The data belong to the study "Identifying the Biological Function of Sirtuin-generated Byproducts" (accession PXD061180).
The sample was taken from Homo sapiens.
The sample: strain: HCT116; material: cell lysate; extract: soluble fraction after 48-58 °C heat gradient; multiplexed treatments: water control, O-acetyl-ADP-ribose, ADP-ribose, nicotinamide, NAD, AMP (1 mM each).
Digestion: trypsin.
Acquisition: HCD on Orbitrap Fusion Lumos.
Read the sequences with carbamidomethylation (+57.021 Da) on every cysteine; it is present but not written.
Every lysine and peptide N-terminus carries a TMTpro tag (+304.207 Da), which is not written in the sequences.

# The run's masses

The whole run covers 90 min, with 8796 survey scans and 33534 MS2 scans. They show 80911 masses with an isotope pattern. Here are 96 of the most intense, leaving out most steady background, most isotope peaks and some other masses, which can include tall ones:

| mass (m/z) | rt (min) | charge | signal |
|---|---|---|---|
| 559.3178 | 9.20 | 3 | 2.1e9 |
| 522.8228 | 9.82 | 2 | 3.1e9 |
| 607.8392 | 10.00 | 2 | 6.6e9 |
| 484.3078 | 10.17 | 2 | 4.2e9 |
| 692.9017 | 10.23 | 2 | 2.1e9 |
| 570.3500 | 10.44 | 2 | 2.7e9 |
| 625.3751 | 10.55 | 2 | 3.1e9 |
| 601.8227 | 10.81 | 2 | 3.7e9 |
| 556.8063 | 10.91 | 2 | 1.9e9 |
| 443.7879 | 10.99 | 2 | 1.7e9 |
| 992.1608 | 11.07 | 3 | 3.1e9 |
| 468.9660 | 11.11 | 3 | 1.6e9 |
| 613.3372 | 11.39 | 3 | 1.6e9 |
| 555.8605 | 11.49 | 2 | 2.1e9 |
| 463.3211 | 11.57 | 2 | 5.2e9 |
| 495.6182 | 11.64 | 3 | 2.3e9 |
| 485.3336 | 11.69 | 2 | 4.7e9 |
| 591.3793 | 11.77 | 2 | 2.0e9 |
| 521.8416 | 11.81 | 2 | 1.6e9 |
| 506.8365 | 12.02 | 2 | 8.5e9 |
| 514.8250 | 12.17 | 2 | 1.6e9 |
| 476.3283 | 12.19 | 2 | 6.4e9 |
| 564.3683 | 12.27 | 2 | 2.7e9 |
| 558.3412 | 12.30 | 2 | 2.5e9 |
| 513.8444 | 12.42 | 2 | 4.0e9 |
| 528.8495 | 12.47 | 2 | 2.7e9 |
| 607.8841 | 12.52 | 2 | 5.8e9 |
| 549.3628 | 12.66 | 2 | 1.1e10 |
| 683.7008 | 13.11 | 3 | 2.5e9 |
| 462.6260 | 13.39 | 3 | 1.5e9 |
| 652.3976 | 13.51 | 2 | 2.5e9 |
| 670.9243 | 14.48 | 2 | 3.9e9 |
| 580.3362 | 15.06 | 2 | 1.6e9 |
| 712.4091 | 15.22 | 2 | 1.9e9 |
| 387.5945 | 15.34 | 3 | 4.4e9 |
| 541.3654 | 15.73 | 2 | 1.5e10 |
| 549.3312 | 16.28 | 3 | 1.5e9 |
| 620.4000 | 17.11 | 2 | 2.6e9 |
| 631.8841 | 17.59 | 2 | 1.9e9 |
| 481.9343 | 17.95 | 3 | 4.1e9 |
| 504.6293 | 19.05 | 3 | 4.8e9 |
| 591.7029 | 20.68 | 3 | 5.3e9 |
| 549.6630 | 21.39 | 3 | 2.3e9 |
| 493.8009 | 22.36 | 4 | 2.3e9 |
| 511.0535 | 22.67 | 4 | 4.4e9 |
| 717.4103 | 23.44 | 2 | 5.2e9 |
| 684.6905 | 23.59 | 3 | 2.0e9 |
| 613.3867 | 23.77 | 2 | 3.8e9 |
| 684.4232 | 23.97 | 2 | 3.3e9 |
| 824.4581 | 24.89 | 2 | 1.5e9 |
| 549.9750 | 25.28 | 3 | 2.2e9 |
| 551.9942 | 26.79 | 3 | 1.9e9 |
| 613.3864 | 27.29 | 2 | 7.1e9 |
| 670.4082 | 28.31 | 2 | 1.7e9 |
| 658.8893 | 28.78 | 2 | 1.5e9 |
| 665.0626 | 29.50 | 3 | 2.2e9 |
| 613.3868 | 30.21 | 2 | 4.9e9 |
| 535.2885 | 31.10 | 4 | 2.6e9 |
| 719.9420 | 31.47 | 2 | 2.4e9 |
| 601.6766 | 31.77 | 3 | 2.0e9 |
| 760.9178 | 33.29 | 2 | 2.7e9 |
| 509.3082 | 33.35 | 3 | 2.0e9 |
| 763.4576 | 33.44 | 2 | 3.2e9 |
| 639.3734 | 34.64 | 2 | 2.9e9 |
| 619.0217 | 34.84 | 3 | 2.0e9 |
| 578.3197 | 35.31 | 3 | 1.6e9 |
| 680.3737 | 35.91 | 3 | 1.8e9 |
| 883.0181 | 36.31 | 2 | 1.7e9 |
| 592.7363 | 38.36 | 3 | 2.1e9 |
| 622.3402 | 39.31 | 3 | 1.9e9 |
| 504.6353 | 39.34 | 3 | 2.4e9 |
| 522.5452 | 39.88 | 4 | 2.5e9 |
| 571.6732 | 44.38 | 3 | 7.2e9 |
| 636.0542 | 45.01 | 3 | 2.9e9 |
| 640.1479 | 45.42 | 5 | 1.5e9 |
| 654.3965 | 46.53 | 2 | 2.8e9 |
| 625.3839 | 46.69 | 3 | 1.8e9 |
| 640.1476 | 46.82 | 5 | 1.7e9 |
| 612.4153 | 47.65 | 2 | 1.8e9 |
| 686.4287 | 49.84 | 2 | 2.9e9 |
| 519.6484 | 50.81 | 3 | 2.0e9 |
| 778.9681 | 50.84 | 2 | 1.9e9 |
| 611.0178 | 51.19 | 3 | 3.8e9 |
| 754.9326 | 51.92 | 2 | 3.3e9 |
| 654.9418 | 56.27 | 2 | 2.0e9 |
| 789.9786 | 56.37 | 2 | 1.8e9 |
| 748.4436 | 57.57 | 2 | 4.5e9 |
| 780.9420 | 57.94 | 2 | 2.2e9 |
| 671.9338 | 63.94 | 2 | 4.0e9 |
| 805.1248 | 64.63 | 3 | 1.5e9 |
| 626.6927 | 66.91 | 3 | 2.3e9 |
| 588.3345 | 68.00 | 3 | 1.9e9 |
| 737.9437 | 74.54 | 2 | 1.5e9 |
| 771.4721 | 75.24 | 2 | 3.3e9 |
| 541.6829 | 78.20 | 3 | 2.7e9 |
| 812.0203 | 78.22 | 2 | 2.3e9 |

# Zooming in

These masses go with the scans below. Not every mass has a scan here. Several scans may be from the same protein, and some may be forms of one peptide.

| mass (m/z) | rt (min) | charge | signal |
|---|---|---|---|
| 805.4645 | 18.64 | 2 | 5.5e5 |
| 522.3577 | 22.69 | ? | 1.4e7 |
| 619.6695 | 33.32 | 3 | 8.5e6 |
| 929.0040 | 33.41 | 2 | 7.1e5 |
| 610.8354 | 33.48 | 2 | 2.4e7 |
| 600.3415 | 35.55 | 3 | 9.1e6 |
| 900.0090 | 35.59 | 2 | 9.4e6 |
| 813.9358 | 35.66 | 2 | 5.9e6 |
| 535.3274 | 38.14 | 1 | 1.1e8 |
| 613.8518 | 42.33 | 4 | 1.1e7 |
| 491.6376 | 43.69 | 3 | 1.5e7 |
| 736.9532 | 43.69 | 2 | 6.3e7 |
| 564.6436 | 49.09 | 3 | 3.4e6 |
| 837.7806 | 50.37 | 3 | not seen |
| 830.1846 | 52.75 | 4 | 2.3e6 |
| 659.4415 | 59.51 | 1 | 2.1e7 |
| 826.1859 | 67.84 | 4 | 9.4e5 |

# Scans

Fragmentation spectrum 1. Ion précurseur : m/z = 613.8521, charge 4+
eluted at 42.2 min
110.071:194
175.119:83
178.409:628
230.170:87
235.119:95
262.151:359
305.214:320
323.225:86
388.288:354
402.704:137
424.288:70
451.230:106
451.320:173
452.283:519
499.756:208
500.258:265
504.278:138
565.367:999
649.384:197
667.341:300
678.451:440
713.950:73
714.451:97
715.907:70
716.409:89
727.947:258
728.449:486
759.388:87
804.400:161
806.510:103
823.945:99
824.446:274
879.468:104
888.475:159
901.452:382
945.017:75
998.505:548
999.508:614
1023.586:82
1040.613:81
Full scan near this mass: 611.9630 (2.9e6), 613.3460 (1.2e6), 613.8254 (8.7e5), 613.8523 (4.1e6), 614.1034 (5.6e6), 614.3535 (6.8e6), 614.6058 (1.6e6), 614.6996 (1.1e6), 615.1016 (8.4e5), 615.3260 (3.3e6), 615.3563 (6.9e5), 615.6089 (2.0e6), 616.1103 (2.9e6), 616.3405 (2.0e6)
Peptide call: FIIQSEKPPHYLESR
Certainty: 0.99
Alternatives: -
Protein: Insulin-degrading enzyme (IDE, P14735)
Peaks accounted for: 110.071 -> immonium H, 175.119 -> y1, 235.119 -> int PH, 262.151 -> y2, 305.214 -> whole tag, 402.704 -> y6^2, 424.288 -> a1, 451.230 -> y7^2, 452.283 -> b1, 499.756 -> y8^2, 504.278 -> y4, 565.367 -> b2, 649.384 -> int SEK, 667.341 -> y5, 678.451 -> b3, 715.907 -> y9^2, 716.409 -> y9^2 isotope, 727.947 -> b7^2, 804.400 -> y6, 806.510 -> b4, 823.945 -> y11^2, 879.468 -> y12-NH3^2, 901.452 -> y7, 998.505 -> y8, 999.508 -> y8 isotope

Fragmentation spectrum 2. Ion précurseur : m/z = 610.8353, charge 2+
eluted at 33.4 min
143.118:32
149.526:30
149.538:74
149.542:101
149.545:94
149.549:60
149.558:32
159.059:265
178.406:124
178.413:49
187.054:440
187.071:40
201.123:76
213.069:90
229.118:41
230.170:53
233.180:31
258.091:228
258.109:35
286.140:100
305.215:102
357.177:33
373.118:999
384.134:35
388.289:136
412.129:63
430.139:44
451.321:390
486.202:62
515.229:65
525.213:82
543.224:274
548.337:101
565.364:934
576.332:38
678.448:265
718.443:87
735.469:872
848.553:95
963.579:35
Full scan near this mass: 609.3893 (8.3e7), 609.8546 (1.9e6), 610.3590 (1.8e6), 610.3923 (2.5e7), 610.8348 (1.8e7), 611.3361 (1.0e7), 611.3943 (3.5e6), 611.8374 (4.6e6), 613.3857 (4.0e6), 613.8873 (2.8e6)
Peptide call: unidentified

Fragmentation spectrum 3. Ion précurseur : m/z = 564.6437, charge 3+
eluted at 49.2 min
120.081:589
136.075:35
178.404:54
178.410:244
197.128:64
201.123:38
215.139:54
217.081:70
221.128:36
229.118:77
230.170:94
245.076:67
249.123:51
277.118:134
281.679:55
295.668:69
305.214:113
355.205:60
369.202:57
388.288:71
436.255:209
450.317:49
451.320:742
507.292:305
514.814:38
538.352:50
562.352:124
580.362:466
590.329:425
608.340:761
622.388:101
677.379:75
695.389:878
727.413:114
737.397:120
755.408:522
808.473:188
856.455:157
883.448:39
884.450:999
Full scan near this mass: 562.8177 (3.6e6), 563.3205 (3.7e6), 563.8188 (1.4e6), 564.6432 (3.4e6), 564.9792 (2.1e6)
Peptide call: MATFEIDEK
Certainty: 0.99
Alternatives: -
Protein: Insulin-degrading enzyme (IDE, P14735)
Peaks accounted for: 120.081 -> immonium F, 201.123 -> int ID-CO, 217.081 -> int DE-CO, 221.128 -> int TF-CO, 229.118 -> int ID, 245.076 -> int DE, 249.123 -> int TF, 277.118 -> int FE, 281.679 -> y2-H2O^2, 305.214 -> whole tag, 436.255 -> b1, 451.320 -> y1, 507.292 -> b2, 562.352 -> y2-H2O, 580.362 -> y2, 590.329 -> b3-H2O, 608.340 -> b3, 677.379 -> y3-H2O, 695.389 -> y3, 727.413 -> a4, 737.397 -> b4-H2O, 755.408 -> b4, 808.473 -> y4, 856.455 -> a5, 884.450 -> b5

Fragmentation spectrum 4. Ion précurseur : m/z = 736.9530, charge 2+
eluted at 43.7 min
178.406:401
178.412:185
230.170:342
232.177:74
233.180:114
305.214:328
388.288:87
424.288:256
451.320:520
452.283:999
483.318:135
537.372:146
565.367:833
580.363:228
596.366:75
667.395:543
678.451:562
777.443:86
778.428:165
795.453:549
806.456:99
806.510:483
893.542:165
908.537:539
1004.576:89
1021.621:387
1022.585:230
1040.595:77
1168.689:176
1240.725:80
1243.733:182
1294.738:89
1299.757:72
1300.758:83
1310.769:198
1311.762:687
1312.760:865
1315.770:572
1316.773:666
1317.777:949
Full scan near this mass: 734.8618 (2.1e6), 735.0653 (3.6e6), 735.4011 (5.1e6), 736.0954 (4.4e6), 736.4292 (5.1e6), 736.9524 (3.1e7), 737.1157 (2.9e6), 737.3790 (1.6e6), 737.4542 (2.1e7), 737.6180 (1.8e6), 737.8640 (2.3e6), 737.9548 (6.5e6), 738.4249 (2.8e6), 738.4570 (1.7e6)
Against scan 1, this peptide measures about 979.49 Da lighter. The peaks in common include that scan's b1, b2, b3 and b4.
Peptide call: FIIQSEK
Certainty: 0.99
Alternatives: -
Protein: Insulin-degrading enzyme (IDE, P14735)
Peaks accounted for: 305.214 -> whole tag, 424.288 -> a1, 451.320 -> y1, 452.283 -> b1, 537.372 -> a2, 565.367 -> b2, 580.363 -> y2, 667.395 -> y3, 678.451 -> b3, 777.443 -> y4-H2O, 778.428 -> y4-NH3, 795.453 -> y4, 806.510 -> b4, 893.542 -> b5, 908.537 -> y5, 1004.576 -> b6-H2O, 1021.621 -> y6, 1022.585 -> b6

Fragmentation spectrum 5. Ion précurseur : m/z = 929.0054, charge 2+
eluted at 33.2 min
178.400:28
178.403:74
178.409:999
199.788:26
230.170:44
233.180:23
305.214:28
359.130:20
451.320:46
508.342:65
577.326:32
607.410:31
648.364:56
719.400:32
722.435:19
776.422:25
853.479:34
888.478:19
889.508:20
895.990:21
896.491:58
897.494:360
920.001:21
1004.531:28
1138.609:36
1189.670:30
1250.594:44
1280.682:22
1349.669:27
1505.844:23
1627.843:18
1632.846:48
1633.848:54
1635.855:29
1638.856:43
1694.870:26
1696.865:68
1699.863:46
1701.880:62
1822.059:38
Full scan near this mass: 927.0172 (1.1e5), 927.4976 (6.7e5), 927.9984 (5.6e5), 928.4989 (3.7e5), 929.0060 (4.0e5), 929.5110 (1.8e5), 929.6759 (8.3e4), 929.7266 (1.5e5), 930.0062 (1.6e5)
Peptide call: GSQAAGLDMDVGK
Certainty: 0.99
Alternatives: -
Protein: NAD kinase (NADK, O95544)
Peaks accounted for: 305.214 -> whole tag, 451.320 -> y1, 508.342 -> y2, 577.326 -> b3, 607.410 -> y3, 648.364 -> b4, 719.400 -> b5, 722.435 -> y4, 776.422 -> b6, 853.479 -> y5, 889.508 -> b7, 920.001 -> precursor-H2O^2, 1004.531 -> b8, 1138.609 -> y8, 1250.594 -> b10, 1280.682 -> y10, 1349.669 -> b11

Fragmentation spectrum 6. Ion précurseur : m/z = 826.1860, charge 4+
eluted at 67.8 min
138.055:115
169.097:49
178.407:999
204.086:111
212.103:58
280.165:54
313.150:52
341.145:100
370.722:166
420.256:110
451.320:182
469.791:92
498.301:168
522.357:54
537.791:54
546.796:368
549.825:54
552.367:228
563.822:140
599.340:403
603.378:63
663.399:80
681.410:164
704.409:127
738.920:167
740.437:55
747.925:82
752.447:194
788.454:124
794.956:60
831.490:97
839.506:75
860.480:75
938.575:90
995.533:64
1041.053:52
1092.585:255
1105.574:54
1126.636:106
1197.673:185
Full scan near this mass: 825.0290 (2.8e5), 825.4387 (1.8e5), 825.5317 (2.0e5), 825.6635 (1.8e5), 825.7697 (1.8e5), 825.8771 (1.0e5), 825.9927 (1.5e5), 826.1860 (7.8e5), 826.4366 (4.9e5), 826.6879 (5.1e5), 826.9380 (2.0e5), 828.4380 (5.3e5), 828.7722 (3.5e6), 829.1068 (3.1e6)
Peptide call: LGQHVVGMAPLSVGSLDDEPGGEAETK
Certainty: 0.99
Alternatives: -
Protein: Elongation factor Ts, mitochondrial (TSFM, P43897)
Peaks accounted for: 169.097 -> int AP, 212.103 -> int PGG, 341.145 -> int EPGG, 370.722 -> b4^2, 420.256 -> b5^2, 451.320 -> y1, 469.791 -> b6^2, 498.301 -> b7^2, 537.791 -> y8-H2O^2, 546.796 -> y8^2, 552.367 -> y2, 563.822 -> b8^2, 599.340 -> b9^2, 603.378 -> b3, 663.399 -> y3-H2O, 681.410 -> y3, 704.409 -> b11^2, 738.920 -> b12-H2O^2, 740.437 -> b4, 747.925 -> b12^2, 752.447 -> y4, 788.454 -> b13-H2O^2, 839.506 -> b5, 860.480 -> b15-H2O^2, 938.575 -> b6, 995.533 -> y7, 1041.053 -> b18^2, 1092.585 -> y8, 1105.574 -> b19^2, 1126.636 -> b8, 1197.673 -> b9

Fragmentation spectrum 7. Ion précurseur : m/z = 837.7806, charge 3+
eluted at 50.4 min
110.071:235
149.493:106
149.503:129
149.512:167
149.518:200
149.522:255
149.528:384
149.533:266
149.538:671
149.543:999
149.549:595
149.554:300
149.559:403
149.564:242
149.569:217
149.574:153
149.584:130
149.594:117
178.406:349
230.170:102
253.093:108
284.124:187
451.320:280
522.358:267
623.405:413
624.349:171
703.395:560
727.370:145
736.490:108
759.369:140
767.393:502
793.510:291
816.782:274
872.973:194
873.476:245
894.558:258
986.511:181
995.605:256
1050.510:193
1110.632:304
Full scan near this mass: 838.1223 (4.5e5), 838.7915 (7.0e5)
Peptide call: M(ox)SLDPADLTHDTTGLTAK
Certainty: 0.99
Alternatives: -
Protein: Neudesin (NENF, Q9UMX5)
Peaks accounted for: 110.071 -> immonium H, 284.124 -> int DPA, 451.320 -> y1, 522.358 -> y2, 623.405 -> y3, 624.349 -> y9^2, 703.395 -> b4-CH4SO, 736.490 -> y4, 767.393 -> b4, 793.510 -> y5, 872.973 -> y14^2, 873.476 -> y14^2 isotope, 894.558 -> y6, 986.511 -> b7-CH4SO, 995.605 -> y7, 1050.510 -> b7, 1110.632 -> y8

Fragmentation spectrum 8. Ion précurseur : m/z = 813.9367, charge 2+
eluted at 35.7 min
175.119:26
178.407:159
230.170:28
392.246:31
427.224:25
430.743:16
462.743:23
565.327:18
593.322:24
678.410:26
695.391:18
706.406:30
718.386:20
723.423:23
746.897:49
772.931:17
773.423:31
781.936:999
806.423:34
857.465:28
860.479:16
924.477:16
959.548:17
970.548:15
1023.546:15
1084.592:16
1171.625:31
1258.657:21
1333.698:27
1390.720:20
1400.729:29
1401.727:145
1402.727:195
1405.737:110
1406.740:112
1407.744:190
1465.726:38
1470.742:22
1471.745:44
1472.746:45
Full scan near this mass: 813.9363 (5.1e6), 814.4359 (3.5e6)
Peptide call: SSNLM(ox)AVCVLGR
Certainty: 0.85
Alternatives: another sequence or form, 0.15
Protein: Insulin-degrading enzyme (IDE, P14735)
Peaks accounted for: 175.119 -> y1, 392.246 -> b1, 565.327 -> a3, 593.322 -> b3, 678.410 -> a4, 706.406 -> b4, 781.936 -> precursor-CH4SO^2, 857.465 -> y8-CH4SO, 860.479 -> b6-CH4SO, 924.477 -> b6, 959.548 -> b7-CH4SO, 970.548 -> y9-CH4SO, 1023.546 -> b7, 1084.592 -> y10-CH4SO, 1171.625 -> y11-CH4SO

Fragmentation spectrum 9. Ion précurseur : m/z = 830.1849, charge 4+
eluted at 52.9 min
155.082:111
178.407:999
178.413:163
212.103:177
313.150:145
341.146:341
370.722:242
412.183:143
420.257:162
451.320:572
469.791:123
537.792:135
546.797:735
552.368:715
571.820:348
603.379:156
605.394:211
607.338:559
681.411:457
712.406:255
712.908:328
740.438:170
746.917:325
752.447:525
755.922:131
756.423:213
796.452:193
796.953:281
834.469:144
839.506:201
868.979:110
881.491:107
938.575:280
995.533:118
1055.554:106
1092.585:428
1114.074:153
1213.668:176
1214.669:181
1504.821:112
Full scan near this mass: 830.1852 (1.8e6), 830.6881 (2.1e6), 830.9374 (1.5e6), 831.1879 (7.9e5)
Against scan 6, the neutral mass is about 16.00 Da heavier. Shared peaks include scan 6's b6^2, y1, y2, y3, y4, y7, y8 and y8^2. Moved by the same mass, divided by the ion's charge: that scan's b8^2 to 571.820, b9 to 1213.668, b9^2 to 607.338, b11^2 to 712.406, b12^2 to 755.922.
Peptide call: LGQHVVGM(ox)APLSVGSLDDEPGGEAETK
Certainty: 0.99
Alternatives: -
Protein: Elongation factor Ts, mitochondrial (TSFM, P43897)
Peaks accounted for: 155.082 -> int PG, 212.103 -> int PGG, 341.146 -> int EPGG, 370.722 -> b4^2, 412.183 -> int PGGEA, 420.257 -> b5^2, 451.320 -> y1, 469.791 -> b6^2, 537.792 -> y8-H2O^2, 546.797 -> y8^2, 552.368 -> y2, 571.820 -> b8^2, 603.379 -> b3, 607.338 -> b9^2, 681.411 -> y3, 712.406 -> b11^2, 712.908 -> b11^2 isotope, 740.438 -> b4, 746.917 -> b12-H2O^2, 752.447 -> y4, 755.922 -> b12^2, 756.423 -> b12^2 isotope, 796.452 -> b13-H2O^2, 796.953 -> b13-H2O^2 isotope, 839.506 -> b5, 868.979 -> b15-NH3^2, 881.491 -> y5, 938.575 -> b6, 995.533 -> y7, 1092.585 -> y8, 1213.668 -> b9, 1214.669 -> b9 isotope

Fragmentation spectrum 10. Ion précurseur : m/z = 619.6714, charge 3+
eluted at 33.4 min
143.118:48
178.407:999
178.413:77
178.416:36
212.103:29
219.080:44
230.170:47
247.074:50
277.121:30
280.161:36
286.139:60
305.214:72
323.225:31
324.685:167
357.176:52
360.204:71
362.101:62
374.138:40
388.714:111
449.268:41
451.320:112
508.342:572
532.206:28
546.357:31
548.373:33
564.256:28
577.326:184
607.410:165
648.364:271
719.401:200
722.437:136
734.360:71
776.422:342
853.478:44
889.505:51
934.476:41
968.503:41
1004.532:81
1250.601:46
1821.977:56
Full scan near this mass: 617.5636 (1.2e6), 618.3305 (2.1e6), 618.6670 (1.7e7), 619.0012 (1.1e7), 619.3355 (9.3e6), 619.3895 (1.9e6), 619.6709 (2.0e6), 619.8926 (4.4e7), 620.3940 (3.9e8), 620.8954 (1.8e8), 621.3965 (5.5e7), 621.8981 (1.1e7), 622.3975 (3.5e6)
The same neutral mass as scan 5, in a different charge state and at about the same time. The peaks in common include scan 5's b7, b8, b10, y1, y2, y3, y4 and y5.
Peptide call: GSQAAGLDMDVGK
Certainty: 0.99
Alternatives: -
Protein: NAD kinase (NADK, O95544)
Peaks accounted for: 219.080 -> int DM-CO, 247.074 -> int DM, 286.139 -> int GLD, 305.214 -> whole tag, 357.176 -> int AGLD, 362.101 -> int DMD, 449.268 -> b2, 451.320 -> y1, 508.342 -> y2, 577.326 -> b3, 607.410 -> y3, 648.364 -> b4, 719.401 -> b5, 722.437 -> y4, 776.422 -> b6, 853.478 -> y5, 889.505 -> b7, 968.503 -> y6, 1004.532 -> b8, 1250.601 -> b10

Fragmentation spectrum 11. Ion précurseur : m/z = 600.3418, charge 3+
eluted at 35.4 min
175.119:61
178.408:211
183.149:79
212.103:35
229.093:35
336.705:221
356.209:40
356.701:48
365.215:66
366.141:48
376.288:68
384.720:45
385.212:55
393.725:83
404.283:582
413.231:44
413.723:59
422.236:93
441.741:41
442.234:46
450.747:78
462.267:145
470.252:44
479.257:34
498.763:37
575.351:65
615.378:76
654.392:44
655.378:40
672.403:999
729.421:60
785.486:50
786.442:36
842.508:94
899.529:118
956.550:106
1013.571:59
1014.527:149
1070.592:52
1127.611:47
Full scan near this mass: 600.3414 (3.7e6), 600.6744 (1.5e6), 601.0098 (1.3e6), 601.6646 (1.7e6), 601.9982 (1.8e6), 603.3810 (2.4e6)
Peptide call: VPNGGGGGGGLPISTVR
Certainty: 0.99
Alternatives: -
Protein: Cyclin-dependent kinase 4 (CDK4, P11802)
Peaks accounted for: 175.119 -> y1, 212.103 -> int PN, 229.093 -> int NGG, 336.705 -> y6^2, 376.288 -> a1, 404.283 -> b1, 462.267 -> y4, 575.351 -> y5, 615.378 -> b3, 654.392 -> b4-H2O, 655.378 -> b4-NH3, 672.403 -> b4, 729.421 -> b5, 785.486 -> y7, 786.442 -> b6, 842.508 -> y8, 899.529 -> y9, 956.550 -> y10, 1013.571 -> y11, 1014.527 -> b10, 1070.592 -> y12, 1127.611 -> b11

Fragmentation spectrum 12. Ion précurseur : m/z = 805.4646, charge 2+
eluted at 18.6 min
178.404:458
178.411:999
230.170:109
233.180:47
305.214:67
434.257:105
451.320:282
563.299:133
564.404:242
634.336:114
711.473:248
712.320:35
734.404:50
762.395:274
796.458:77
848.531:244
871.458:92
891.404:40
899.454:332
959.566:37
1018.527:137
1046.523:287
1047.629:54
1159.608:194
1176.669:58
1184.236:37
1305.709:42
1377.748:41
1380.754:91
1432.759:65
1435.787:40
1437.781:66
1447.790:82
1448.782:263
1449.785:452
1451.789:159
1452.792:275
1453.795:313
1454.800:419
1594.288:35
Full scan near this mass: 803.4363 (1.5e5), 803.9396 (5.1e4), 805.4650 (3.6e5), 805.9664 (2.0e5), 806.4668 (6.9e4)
Peptide call: EEAQHFIK
Certainty: 0.99
Alternatives: -
Protein: AP-4 complex accessory subunit Tepsin (TEPSIN, Q96N21)
Peaks accounted for: 305.214 -> whole tag, 434.257 -> b1, 451.320 -> y1, 563.299 -> b2, 564.404 -> y2, 634.336 -> b3, 711.473 -> y3, 734.404 -> a4, 762.395 -> b4, 796.458 -> precursor-H2O^2, 848.531 -> y4, 871.458 -> a5, 899.454 -> b5, 959.566 -> y5-NH3, 1018.527 -> a6, 1046.523 -> b6, 1047.629 -> y6, 1159.608 -> b7, 1176.669 -> y7

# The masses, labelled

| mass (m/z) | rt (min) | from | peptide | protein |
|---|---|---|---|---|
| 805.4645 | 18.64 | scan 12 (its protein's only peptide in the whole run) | EEAQHFIK | TEPSIN (rests on one peptide) |
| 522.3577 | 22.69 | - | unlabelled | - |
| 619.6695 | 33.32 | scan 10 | GSQAAGLDMDVGK | NADK |
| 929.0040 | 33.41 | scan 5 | GSQAAGLDMDVGK | NADK |
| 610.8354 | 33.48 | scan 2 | unlabelled | - |
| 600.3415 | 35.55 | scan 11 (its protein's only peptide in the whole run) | VPNGGGGGGGLPISTVR | CDK4 (rests on one peptide) |
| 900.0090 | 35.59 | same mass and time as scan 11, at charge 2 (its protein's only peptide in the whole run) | VPNGGGGGGGLPISTVR | CDK4 (rests on one peptide) |
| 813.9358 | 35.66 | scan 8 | SSNLM(ox)AVCVLGR | IDE |
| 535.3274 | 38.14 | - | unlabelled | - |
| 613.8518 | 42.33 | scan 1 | FIIQSEKPPHYLESR | IDE |
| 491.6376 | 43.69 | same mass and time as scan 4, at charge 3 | FIIQSEK | IDE |
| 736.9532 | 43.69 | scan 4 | FIIQSEK | IDE |
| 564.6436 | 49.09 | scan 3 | MATFEIDEK | IDE |
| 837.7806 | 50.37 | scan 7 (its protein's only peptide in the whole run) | M(ox)SLDPADLTHDTTGLTAK | NENF (rests on one peptide) |
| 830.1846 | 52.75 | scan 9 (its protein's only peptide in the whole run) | LGQHVVGM(ox)APLSVGSLDDEPGGEAETK | TSFM (rests on one peptide) |
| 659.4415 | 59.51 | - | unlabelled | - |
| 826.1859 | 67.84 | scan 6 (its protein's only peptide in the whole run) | LGQHVVGMAPLSVGSLDDEPGGEAETK | TSFM (rests on one peptide) |

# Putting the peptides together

- Scans 1, 3, 4 and 8: 4 peptides of Insulin-degrading enzyme (IDE, P14735). These scans cover residues 250-261, 649-657 and 848-862 of its 1019 residues.